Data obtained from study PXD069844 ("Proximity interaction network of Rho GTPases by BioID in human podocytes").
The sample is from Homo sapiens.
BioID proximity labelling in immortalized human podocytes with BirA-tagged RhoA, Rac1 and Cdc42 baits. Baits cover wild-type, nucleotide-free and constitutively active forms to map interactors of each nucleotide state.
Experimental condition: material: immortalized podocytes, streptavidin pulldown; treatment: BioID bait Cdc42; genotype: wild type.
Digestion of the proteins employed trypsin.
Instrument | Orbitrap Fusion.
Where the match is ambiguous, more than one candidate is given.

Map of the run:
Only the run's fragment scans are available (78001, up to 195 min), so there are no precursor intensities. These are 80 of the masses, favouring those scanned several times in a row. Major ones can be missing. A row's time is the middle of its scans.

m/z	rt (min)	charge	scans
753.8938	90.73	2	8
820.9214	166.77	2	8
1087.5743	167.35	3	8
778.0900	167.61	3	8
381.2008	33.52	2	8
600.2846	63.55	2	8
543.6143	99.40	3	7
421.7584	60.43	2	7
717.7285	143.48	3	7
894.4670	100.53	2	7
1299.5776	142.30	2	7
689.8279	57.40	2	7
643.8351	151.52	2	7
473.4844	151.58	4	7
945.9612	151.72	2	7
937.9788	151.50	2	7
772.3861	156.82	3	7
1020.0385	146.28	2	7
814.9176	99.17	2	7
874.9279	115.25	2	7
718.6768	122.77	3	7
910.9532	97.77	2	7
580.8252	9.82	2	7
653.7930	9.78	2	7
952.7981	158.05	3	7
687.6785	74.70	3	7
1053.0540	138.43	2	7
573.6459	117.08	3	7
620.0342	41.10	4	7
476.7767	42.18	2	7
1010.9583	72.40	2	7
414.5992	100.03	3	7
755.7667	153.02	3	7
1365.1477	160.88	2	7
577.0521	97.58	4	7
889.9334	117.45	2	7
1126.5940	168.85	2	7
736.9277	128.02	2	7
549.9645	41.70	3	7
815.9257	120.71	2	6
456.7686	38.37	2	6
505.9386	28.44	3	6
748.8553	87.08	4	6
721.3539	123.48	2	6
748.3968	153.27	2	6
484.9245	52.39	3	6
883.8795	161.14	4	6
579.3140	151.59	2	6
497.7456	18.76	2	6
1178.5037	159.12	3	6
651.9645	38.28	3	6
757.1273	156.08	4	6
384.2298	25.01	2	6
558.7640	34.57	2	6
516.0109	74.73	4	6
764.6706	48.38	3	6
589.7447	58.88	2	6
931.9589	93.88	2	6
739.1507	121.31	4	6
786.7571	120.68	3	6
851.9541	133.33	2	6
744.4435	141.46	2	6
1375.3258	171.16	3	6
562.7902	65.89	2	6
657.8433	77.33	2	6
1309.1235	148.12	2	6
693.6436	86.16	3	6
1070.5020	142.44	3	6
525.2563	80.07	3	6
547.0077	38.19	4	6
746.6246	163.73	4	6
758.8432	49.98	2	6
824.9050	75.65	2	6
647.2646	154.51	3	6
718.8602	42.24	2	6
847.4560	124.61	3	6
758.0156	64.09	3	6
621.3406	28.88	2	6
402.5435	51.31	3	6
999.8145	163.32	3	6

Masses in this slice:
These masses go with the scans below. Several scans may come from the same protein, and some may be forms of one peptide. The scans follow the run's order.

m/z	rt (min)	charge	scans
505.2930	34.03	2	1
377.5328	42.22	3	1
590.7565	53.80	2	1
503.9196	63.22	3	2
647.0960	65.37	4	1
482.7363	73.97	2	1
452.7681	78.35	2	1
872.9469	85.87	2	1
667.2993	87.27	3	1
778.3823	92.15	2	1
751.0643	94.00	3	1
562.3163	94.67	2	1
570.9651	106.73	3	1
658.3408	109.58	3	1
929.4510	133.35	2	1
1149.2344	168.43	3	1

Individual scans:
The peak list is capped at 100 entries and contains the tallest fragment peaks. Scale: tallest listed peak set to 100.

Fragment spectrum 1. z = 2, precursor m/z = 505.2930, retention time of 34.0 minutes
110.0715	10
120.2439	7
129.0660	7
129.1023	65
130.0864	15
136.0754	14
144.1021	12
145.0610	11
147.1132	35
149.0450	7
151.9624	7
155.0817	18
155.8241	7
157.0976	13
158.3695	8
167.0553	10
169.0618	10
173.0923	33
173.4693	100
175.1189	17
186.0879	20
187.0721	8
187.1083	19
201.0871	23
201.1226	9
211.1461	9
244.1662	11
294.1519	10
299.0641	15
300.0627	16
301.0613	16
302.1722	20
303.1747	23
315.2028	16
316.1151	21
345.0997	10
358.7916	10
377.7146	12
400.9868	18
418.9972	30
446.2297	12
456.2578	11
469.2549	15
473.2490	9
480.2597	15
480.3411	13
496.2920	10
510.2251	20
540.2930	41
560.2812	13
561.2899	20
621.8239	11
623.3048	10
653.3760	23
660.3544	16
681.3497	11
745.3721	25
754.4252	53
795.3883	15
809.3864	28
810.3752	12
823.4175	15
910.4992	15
Possible peptides:
  VGVTLAGHQK	99%
Peak assignments: 110.0715 is H immonium | 129.1023 is a2 | 130.0864 is y1-17 | 147.1132 is y1 | 157.0976 is b2 | 377.7146 is y7^2 | 469.2549 is y4 | 496.2920 is precursor-18^2 | 540.2930 is y5 | 653.3760 is y6 | 754.4252 is y7

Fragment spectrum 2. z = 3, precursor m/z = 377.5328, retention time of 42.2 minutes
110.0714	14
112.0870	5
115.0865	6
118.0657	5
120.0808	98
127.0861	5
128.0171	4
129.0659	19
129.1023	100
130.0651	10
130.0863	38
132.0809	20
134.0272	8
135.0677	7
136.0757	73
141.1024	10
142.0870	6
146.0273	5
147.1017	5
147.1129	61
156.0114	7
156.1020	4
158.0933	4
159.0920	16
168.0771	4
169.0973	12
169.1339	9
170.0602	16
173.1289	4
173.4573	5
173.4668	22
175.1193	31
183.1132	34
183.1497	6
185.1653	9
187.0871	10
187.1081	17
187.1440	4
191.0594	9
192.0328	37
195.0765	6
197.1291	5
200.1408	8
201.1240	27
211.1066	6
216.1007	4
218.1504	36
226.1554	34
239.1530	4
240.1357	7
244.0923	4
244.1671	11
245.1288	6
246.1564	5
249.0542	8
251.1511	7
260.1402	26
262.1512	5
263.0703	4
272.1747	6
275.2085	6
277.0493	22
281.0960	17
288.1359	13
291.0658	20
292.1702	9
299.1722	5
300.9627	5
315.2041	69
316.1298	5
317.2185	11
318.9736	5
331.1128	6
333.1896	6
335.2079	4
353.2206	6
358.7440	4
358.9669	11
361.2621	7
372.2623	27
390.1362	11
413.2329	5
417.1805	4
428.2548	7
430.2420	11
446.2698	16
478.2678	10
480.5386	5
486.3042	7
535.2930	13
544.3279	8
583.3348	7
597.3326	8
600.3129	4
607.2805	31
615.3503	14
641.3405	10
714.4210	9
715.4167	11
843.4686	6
Possible peptides:
  TWEVENPKK	99%
Peak assignments: 129.1023 is y1-18 | 130.0863 is y1-17 | 147.1129 is y1 | 159.0920 is W immonium | 260.1402 is a2 | 275.2085 is y2 | 288.1359 is b2 | 299.1722 is y5-18^2 | 372.2623 is y3 | 413.2329 is y7-18^2 | 417.1805 is b3 | 486.3042 is y4 | 597.3326 is y5-18 | 615.3503 is y5 | 714.4210 is y6 | 843.4686 is y7

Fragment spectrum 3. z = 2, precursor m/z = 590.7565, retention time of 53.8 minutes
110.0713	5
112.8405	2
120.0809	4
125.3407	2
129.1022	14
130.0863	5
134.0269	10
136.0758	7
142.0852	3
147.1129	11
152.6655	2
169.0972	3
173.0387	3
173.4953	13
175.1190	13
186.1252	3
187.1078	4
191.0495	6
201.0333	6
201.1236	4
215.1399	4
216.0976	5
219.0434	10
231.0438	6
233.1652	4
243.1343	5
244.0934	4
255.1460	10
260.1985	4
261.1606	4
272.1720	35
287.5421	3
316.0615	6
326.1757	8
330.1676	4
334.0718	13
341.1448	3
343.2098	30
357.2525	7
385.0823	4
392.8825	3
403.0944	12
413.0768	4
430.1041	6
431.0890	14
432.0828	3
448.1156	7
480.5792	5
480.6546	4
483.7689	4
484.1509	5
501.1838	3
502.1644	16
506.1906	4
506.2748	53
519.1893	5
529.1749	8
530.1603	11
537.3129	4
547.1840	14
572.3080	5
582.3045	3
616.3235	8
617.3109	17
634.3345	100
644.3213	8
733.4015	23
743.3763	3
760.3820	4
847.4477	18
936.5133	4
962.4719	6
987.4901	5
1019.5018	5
Possible peptides:
  C[+58.0055]GDNVQYAPR	99%
Peak assignments: 134.0269 is a1 | 136.0758 is Y immonium | 169.0972 is internal AP | 175.1190 is y1 | 191.0495 is a2 | 201.0333 is b2-18 | 219.0434 is b2 | 255.1460 is y2-17 | 272.1720 is y2 | 316.0615 is b3-18 | 334.0718 is b3 | 343.2098 is y3 | 430.1041 is b4-18 | 431.0890 is b4-17 | 448.1156 is b4 | 506.2748 is y4 | 519.1893 is a5 | 529.1749 is b5-18 | 530.1603 is b5-17 | 547.1840 is b5 | 617.3109 is y5-17 | 634.3345 is y5 | 733.4015 is y6 | 847.4477 is y7 | 962.4719 is y8 | 1019.5018 is y9

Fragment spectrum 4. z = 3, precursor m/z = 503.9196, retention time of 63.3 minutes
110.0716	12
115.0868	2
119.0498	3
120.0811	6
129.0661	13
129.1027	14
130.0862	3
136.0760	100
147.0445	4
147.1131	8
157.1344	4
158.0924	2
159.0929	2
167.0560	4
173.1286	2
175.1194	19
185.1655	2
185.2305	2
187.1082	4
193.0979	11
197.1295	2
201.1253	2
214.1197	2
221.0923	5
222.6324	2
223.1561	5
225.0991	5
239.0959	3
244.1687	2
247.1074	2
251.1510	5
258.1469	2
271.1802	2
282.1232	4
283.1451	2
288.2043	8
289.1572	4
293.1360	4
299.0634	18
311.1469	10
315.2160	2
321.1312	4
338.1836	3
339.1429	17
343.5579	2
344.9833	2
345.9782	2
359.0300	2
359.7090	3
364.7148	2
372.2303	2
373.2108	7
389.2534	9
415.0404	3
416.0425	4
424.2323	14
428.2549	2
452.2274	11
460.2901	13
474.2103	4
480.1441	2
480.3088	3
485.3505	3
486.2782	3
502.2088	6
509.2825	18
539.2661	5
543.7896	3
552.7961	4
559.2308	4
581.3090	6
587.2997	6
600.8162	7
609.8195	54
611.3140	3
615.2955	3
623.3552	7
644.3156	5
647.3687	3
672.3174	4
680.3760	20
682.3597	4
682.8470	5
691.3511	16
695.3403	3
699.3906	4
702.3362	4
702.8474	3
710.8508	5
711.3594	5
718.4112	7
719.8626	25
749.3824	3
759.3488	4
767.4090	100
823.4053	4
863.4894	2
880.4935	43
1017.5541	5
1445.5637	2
Possible peptides:
  AGYGGSHISGYATLR	99%
Peak assignments: 110.0716 is H immonium | 129.0661 is b2 | 136.0760 is Y immonium | 158.0924 is y1-17 | 173.1286 is internal IS-28 | 175.1194 is y1 | 193.0979 is internal GY-28 | 201.1253 is internal IS | 221.0923 is internal GY | 223.1561 is internal HI-28 | 225.0991 is internal SH | 251.1510 is internal HI | 258.1469 is internal ISG | 271.1802 is y2-17 | 282.1232 is internal GSH | 288.2043 is y2 | 338.1836 is internal SHI | 339.1429 is internal GGSH | 372.2303 is y3-17 | 389.2534 is y3 | 460.2901 is y4 | 509.2825 is y9^2 | 543.7896 is y10-18^2 | 552.7961 is y10^2 | 581.3090 is y11^2 | 600.8162 is y12-18^2 | 609.8195 is y12^2 | 623.3552 is y5 | 680.3760 is y6 | 691.3511 is y13^2 | 710.8508 is y14-18^2 | 719.8626 is y14^2 | 767.4090 is y7 | 880.4935 is y8 | 1017.5541 is y9

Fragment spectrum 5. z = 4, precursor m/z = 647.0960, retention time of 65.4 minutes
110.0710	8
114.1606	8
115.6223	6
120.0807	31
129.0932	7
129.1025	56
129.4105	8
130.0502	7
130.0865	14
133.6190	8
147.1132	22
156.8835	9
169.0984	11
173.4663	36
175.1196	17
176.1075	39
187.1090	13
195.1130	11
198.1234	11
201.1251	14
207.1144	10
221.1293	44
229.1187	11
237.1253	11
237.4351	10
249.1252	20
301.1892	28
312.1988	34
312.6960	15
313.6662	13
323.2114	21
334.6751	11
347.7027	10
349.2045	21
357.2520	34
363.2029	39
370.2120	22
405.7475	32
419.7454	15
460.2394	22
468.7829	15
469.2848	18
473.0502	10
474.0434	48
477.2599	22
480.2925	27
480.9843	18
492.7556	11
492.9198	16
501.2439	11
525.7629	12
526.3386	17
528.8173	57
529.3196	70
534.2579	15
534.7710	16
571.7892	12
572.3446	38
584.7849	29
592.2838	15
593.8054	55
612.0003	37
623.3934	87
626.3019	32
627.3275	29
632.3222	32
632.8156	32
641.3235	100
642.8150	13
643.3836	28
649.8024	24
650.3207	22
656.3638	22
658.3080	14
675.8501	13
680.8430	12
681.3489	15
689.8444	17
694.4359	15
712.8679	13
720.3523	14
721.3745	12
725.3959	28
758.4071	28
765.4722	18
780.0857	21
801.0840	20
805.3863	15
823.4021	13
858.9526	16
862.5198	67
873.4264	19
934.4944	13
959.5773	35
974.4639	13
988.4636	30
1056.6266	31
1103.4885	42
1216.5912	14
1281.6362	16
Possible peptides:
  FTPPAESGSPSKETLPPPAAPPKPGK	90%
Peak assignments: 120.0807 is F immonium | 129.1025 is y1-18 | 130.0865 is y1-17 | 147.1132 is y1 | 187.1090 is y2-17 | 221.1293 is a2 | 249.1252 is b2 | 301.1892 is y3 | 312.1988 is y6^2 | 323.2114 is internal PPK | 363.2029 is internal PPPA | 480.2925 is y10^2 | 526.3386 is y5 | 528.8173 is y11^2 | 529.3196 is y11^2 isotope | 584.7849 is b12-18^2 | 593.8054 is b12^2 | 623.3934 is y6 | 649.8024 is b13-17^2 | 656.3638 is internal PSKETL | 658.3080 is b13^2 | 694.4359 is y7 | 765.4722 is y8 | 805.3863 is b16-17^2 | 862.5198 is y9 | 959.5773 is y10 | 1056.6266 is y11

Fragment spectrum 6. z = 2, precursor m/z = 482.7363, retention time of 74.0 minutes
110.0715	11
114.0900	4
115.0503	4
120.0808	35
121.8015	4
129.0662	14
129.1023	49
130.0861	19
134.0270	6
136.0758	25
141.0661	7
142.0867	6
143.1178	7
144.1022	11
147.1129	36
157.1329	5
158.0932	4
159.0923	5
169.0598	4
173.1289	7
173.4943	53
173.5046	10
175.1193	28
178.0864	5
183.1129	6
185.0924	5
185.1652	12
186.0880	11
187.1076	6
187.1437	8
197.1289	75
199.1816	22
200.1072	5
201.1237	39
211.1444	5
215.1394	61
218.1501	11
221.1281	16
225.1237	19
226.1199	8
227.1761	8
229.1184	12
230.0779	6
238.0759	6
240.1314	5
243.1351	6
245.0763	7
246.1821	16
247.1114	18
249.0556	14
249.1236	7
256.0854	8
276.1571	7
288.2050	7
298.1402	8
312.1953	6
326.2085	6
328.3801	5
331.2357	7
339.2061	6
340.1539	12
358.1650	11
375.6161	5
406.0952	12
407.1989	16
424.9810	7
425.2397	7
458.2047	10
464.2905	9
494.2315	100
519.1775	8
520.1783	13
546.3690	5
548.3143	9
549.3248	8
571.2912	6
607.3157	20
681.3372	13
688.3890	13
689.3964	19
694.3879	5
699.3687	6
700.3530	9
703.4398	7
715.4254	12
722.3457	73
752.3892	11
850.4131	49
Possible peptides:
  EIDISC[+58.0055]VK	99%
Peak assignments: 129.1023 is y1-18 | 130.0861 is y1-17 | 147.1129 is y1 | 215.1394 is a2 | 225.1237 is b2-18 | 243.1351 is b2 | 246.1821 is y2 | 340.1539 is b3-18 | 358.1650 is b3 | 407.1989 is y3 | 494.2315 is y4 | 607.3157 is y5 | 722.3457 is y6

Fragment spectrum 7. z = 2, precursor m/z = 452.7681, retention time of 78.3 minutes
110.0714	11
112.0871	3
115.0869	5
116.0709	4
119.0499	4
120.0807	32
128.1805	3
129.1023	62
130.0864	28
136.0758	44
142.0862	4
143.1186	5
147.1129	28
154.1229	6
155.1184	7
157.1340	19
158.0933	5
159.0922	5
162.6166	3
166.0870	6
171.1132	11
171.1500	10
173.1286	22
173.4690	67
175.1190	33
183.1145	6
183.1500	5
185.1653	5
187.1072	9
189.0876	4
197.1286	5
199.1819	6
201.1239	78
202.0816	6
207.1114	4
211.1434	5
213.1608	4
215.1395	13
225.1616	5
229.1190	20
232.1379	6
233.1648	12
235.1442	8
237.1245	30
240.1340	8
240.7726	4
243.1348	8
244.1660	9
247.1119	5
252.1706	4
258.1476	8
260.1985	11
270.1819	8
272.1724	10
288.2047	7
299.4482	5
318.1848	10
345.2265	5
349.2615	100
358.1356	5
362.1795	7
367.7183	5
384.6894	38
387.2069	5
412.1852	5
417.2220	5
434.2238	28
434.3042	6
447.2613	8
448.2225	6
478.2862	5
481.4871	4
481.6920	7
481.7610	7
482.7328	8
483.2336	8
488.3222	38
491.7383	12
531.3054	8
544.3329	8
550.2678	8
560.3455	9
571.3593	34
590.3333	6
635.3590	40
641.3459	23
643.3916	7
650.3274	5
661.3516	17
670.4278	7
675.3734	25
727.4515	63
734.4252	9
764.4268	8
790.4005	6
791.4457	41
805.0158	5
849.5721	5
Possible peptides:
  IGVM[+15.9949]SLIR	99%
Peak assignments: 112.0871 is R-17 immonium | 143.1186 is a2 | 158.0933 is y1-17 | 171.1132 is b2 | 175.1190 is y1 | 252.1706 is b3-18 | 270.1819 is b3 | 288.2047 is y2 | 318.1848 is y5^2 | 367.7183 is y6^2 | 417.2220 is b4 | 488.3222 is y4 | 571.3593 is y5-64 | 635.3590 is y5 | 670.4278 is y6-64 | 727.4515 is y7-64 | 734.4252 is y6 | 791.4457 is y7

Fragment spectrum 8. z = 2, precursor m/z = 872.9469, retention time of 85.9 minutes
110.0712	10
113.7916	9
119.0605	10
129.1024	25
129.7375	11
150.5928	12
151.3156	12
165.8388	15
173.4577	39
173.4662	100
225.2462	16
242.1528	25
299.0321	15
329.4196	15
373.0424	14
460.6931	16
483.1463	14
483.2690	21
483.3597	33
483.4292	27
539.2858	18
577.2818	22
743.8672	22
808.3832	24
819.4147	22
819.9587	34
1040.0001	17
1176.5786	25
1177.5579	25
Possible peptides:
  LQQAKDEILEWESR	60%
  none of these	40%
Peak assignments: 242.1528 is b2 | 577.2818 is y4 | 743.8672 is y12-17^2 | 819.4147 is y6

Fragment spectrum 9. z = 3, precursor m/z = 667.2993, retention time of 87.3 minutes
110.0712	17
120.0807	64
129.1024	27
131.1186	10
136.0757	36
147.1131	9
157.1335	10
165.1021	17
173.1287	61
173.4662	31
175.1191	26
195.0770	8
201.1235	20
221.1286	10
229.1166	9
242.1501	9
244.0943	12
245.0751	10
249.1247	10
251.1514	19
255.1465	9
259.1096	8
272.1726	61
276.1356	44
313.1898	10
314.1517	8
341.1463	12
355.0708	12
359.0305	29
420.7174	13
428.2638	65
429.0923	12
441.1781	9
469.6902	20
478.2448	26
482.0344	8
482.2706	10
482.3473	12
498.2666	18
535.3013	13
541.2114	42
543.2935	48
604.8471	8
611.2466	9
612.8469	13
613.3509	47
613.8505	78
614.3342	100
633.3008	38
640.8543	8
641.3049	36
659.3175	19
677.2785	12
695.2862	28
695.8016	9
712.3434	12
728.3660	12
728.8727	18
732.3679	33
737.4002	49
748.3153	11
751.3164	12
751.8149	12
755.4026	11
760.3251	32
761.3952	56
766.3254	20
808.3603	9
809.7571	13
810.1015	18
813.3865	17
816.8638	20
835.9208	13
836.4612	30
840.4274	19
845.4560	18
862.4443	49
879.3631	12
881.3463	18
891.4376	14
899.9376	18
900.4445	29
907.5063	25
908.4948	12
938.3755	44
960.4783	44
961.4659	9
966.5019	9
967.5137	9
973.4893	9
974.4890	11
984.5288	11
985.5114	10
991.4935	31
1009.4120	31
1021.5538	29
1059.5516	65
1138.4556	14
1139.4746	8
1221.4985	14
Possible peptides:
  HLC[+58.0055]EPGADGAETFADGVPR	99%
Peak assignments: 110.0712 is H immonium | 120.0807 is F immonium | 175.1191 is y1 | 244.0943 is internal GAD | 251.1514 is b2 | 255.1465 is y2-17 | 272.1726 is y2 | 341.1463 is internal PGAD | 428.2638 is y4 | 441.1781 is b8^2 | 469.6902 is b9^2 | 541.2114 is b4 | 543.2935 is y5 | 611.2466 is b12-18^2 | 614.3342 is y6 | 677.2785 is b6-18 | 695.2862 is b6 | 748.3153 is b7-18 | 761.3952 is y7 | 766.3254 is b7 | 862.4443 is y8 | 881.3463 is b8 | 938.3755 is b9 | 973.4893 is y9-18 | 974.4890 is y9-18 isotope | 991.4935 is y9 | 1009.4120 is b10 | 1138.4556 is b11 | 1221.4985 is b12-18

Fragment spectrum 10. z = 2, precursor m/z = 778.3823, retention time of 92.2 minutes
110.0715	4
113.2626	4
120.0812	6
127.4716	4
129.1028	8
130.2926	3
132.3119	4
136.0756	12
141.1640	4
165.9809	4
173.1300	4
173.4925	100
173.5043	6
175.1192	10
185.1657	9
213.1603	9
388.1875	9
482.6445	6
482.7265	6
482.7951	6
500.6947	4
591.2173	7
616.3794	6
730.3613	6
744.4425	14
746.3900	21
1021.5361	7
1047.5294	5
Possible peptides:
  [-17.0265]-QLYM[+15.9949]NYQEALKR	90%
Peak assignments: 136.0756 is Y immonium | 175.1192 is y1 | 388.1875 is b3 | 616.3794 is y5 | 744.4425 is y6 | 746.3900 is precursor-64^2 | 1021.5361 is y8

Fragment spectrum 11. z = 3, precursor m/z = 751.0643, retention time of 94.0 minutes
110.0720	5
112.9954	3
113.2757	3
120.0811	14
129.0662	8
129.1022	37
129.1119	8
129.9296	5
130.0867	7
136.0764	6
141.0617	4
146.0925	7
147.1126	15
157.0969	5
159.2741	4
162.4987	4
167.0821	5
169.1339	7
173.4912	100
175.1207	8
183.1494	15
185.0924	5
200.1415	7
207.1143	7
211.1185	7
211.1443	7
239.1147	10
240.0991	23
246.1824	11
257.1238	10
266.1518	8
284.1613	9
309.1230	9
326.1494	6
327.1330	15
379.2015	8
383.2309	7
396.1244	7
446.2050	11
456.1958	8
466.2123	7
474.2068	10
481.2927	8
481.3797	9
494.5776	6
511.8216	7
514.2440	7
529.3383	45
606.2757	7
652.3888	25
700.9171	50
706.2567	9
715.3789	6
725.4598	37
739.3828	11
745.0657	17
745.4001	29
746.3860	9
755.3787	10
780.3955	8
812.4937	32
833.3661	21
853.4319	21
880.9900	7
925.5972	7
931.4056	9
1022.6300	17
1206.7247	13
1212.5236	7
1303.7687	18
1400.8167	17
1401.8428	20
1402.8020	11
Possible peptides:
  QQSFC[+58.0055]AKPPPSPLSPVPSVVK	99%
Peak assignments: 120.0811 is F immonium | 129.1022 is y1-18 | 130.0867 is y1-17 | 147.1126 is y1 | 157.0969 is internal PS-28 | 167.0821 is internal PS-18 | 183.1494 is internal PL-28 | 185.0924 is internal PS | 200.1415 is internal AK | 211.1443 is internal PL | 239.1147 is b2-18 | 240.0991 is b2-17 | 246.1824 is y2 | 257.1238 is b2 | 266.1518 is internal SPV-18 | 284.1613 is internal SPV | 326.1494 is b3-18 | 327.1330 is b3-17 | 379.2015 is internal PPPS | 383.2309 is internal VPSV | 396.1244 is internal SFC[+58.0055] | 511.8216 is y10^2 | 514.2440 is b9-18^2 | 529.3383 is y5 | 652.3888 is y13^2 | 700.9171 is y14^2 | 706.2567 is b6-17 | 725.4598 is y7 | 745.0657 is precursor-18^3 | 745.4001 is precursor-17^3 | 812.4937 is y8 | 833.3661 is b7-18 | 880.9900 is y17^2 | 931.4056 is b8-17 | 1022.6300 is y10 | 1206.7247 is y12 | 1303.7687 is y13 | 1400.8167 is y14

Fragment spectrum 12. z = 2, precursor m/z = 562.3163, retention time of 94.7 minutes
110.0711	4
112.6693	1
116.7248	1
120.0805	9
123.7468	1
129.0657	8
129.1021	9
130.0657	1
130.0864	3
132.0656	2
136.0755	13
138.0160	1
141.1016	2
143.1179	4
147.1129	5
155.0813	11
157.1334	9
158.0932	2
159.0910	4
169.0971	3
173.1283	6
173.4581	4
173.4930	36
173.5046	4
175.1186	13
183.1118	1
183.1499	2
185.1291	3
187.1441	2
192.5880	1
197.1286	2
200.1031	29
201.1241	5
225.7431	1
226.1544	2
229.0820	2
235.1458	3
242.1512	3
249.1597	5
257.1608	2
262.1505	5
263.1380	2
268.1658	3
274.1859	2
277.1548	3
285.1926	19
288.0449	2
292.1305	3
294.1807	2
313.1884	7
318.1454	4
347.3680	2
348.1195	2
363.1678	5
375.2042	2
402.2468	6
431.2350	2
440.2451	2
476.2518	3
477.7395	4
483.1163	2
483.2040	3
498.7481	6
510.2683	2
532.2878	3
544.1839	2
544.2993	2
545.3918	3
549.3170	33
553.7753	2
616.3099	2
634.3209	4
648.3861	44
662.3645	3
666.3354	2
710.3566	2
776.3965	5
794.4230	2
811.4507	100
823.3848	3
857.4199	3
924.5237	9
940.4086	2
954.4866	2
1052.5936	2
Possible peptides:
  AGAIYVFQVR	99%
Peak assignments: 120.0805 is F immonium | 129.0657 is b2 | 136.0755 is Y immonium | 157.1334 is internal AI-28 | 158.0932 is y1-17 | 175.1186 is y1 | 185.1291 is internal AI | 200.1031 is b3 | 235.1458 is internal YV-28 | 242.1512 is internal GAI | 249.1597 is internal IY-28 | 257.1608 is y2-17 | 263.1380 is internal YV | 274.1859 is y2 | 277.1548 is internal IY | 285.1926 is a4 | 313.1884 is b4 | 375.2042 is internal VFQ | 402.2468 is y3 | 476.2518 is b5 | 532.2878 is y4-17 | 549.3170 is y4 | 648.3861 is y5 | 794.4230 is y6-17 | 811.4507 is y6 | 924.5237 is y7 | 1052.5936 is y9

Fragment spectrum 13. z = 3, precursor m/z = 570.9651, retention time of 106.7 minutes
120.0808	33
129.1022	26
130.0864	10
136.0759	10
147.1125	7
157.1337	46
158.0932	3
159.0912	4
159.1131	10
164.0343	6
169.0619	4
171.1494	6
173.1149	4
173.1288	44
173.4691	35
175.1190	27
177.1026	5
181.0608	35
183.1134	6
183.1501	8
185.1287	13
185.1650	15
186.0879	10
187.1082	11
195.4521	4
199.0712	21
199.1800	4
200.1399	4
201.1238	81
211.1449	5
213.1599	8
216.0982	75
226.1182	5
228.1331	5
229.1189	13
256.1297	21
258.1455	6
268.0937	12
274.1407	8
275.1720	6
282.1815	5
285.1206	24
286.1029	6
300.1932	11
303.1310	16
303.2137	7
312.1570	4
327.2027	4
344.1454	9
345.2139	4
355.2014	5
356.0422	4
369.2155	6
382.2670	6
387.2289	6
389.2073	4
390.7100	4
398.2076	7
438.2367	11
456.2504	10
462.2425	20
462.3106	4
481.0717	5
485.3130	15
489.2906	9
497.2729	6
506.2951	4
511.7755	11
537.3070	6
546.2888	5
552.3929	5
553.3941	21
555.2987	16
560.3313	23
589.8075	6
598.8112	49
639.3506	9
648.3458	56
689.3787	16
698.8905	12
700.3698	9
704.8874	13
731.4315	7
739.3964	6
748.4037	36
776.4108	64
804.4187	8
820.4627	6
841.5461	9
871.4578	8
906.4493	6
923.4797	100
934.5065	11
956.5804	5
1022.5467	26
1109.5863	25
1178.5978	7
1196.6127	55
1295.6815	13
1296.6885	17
Possible peptides:
  SQSIVSSVFSEAWKR	99%
Peak assignments: 120.0808 is F immonium | 158.0932 is y1-17 | 159.0912 is W immonium | 159.1131 is internal VS-28 | 173.1288 is internal SI-28 | 175.1190 is y1 | 183.1134 is internal SI-18 | 185.1650 is internal IV-28 | 187.1082 is internal VS | 199.0712 is b2-17 | 201.1238 is internal SI | 213.1599 is internal IV | 216.0982 is b2 | 256.1297 is internal VSS-18 | 274.1407 is internal VSS | 282.1815 is internal SIV-18 | 285.1206 is b3-18 | 286.1029 is b3-17 | 300.1932 is internal SIV | 303.1310 is b3 | 303.2137 is y2 | 387.2289 is internal SIVS | 398.2076 is b4-18 | 462.2425 is y7^2 | 489.2906 is y3 | 497.2729 is b5-18 | 511.7755 is y8^2 | 546.2888 is y9-18^2 | 555.2987 is y9^2 | 560.3313 is y4 | 589.8075 is y10-18^2 | 598.8112 is y10^2 | 648.3458 is y11^2 | 689.3787 is y5 | 704.8874 is y12^2 | 739.3964 is y13-18^2 | 748.4037 is y13^2 | 776.4108 is y6 | 906.4493 is y7-17 | 923.4797 is y7 | 1022.5467 is y8 | 1109.5863 is y9 | 1178.5978 is y10-18 | 1196.6127 is y10 | 1295.6815 is y11 | 1296.6885 is y11 isotope

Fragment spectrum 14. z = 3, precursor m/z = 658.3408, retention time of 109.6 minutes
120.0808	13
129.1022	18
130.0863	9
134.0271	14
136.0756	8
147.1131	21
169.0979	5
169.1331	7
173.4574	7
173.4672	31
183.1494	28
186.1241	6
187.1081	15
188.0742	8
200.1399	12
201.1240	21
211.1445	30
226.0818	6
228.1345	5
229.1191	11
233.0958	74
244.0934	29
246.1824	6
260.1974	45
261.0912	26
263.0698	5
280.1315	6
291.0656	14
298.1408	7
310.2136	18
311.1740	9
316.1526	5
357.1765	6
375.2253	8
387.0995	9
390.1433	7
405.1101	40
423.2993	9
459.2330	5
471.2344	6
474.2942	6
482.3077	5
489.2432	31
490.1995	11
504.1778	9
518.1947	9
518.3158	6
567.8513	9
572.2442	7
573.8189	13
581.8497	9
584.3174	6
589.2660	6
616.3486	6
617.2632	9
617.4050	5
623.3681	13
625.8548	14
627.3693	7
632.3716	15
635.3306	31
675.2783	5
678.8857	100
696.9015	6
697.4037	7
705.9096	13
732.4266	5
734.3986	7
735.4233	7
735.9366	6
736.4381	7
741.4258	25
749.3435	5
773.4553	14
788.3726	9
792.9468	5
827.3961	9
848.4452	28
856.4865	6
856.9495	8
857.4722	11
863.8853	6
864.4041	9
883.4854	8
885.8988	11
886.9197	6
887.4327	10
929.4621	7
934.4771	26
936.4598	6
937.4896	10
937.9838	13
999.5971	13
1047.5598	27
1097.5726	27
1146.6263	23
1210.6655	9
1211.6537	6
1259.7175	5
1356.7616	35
Possible peptides:
  VC[+58.0055]ENIPIVLC[+58.0055]GNKVDIK	99%
Peak assignments: 129.1022 is y1-18 | 130.0863 is y1-17 | 147.1131 is y1 | 233.0958 is a2 | 260.1974 is y2 | 261.0912 is b2 | 310.2136 is internal PIV | 357.1765 is internal ENI | 375.2253 is y3 | 387.0995 is internal C[+58.0055]EN-18 | 405.1101 is internal C[+58.0055]EN | 423.2993 is internal IPIV | 474.2942 is y4 | 504.1778 is b4 | 518.1947 is internal C[+58.0055]ENI | 573.8189 is y10^2 | 584.3174 is internal PIVLC[+58.0055] | 589.2660 is a5 | 617.2632 is b5 | 678.8857 is y12^2 | 735.4233 is y13^2 | 773.4553 is y7 | 827.3961 is b7 | 848.4452 is y15-17^2 | 934.4771 is y8 | 937.4896 is y16^2 | 937.9838 is y16^2 isotope | 1047.5598 is y9 | 1146.6263 is y10 | 1259.7175 is y11 | 1356.7616 is y12

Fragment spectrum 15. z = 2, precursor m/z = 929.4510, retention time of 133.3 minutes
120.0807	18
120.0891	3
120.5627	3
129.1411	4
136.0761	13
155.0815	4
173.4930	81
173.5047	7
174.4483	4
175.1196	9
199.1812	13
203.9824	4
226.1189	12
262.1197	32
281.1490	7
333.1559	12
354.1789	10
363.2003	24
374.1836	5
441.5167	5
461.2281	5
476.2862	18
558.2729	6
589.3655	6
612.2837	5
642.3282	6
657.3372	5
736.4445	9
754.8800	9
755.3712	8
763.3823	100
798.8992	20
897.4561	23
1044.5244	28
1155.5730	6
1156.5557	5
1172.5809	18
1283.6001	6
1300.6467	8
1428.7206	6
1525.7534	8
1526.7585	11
Possible peptides:
  FNAPGAQQFC[+58.0055]FLLSTR	99%
Peak assignments: 120.0807 is F immonium | 155.0815 is internal PG | 175.1196 is y1 | 226.1189 is internal APG | 262.1197 is b2 | 333.1559 is b3 | 354.1789 is internal PGAQ | 363.2003 is y3 | 476.2862 is y4 | 558.2729 is b6 | 589.3655 is y5 | 736.4445 is y6 | 763.3823 is y13^2 | 798.8992 is y14^2 | 897.4561 is y7 | 1044.5244 is y8 | 1172.5809 is y9 | 1300.6467 is y10 | 1525.7534 is y13 | 1526.7585 is y13 isotope

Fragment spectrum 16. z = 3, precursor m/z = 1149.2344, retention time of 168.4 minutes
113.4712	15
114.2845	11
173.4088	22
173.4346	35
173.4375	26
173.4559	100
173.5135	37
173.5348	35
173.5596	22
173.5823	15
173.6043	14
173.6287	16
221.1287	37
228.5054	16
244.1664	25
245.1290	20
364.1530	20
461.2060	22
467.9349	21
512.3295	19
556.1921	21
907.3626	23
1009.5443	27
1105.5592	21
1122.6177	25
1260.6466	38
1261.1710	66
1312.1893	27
Possible peptides:
  TFDPFSETPVDGVIAATC[+58.0055]SVQVISGQFLSDKK via the M+1 peak	60%
  none of these	40%
Peak assignments: 221.1287 is a2 | 364.1530 is b3 | 461.2060 is b4 | 1009.5443 is y9 | 1122.6177 is y10 | 1260.6466 is y24^2

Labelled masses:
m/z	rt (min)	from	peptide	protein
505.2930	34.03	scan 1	VGVTLAGHQK	EPHB2
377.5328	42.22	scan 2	TWEVENPKK	WDR70
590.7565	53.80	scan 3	C[+58.0055]GDNVQYAPR	EPHB2
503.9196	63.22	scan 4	AGYGGSHISGYATLR	RAPH1
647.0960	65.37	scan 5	FTPPAESGSPSKETLPPPAAPPKPGK	RAPH1
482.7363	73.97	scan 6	EIDISC[+58.0055]VK	EPHB2
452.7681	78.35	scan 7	IGVM[+15.9949]SLIR	CHD4
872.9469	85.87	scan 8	LQQAKDEILEWESR (uncertain)	SNX1, if the peptide is right
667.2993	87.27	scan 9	HLC[+58.0055]EPGADGAETFADGVPR	CHD4 (or a close relative)
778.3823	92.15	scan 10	[-17.0265]-QLYM[+15.9949]NYQEALKR	RAPH1
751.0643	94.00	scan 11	QQSFC[+58.0055]AKPPPSPLSPVPSVVK	RAPH1
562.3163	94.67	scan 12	AGAIYVFQVR	EPHB2
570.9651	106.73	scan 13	SQSIVSSVFSEAWKR	RAPH1
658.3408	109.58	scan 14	VC[+58.0055]ENIPIVLC[+58.0055]GNKVDIK	RAN
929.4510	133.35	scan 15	FNAPGAQQFC[+58.0055]FLLSTR	CHD4 (or a close relative)
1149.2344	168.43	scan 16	TFDPFSETPVDGVIAATC[+58.0055]SVQVISGQFLSDKK via the M+1 peak (uncertain)	PLCB4, if the peptide is right

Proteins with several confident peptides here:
- Scans 1, 3, 6 and 12: 4 peptides of Ephrin type-B receptor 2 (EPHB2, P29323). These scans cover residues 375-384, 500-509, 615-622 and 956-965 of its 1055 residues.
- Scans 4, 5, 10, 11 and 13: 5 peptides of Ras-associated and pleckstrin homology domains-containing protein 1 (RAPH1, Q70E73). These scans cover residues 508-519, 569-583, 843-863, 1004-1029 and 1216-1230 of its 1250 residues.
- Scans 7, 9 and 15: 3 peptides of Chromodomain-helicase-DNA-binding protein 4 (CHD4, Q14839). These scans cover residues 1112-1127, 1466-1484 and 1496-1503 of its 1912 residues. 2 of the peptides could also come from a close relative.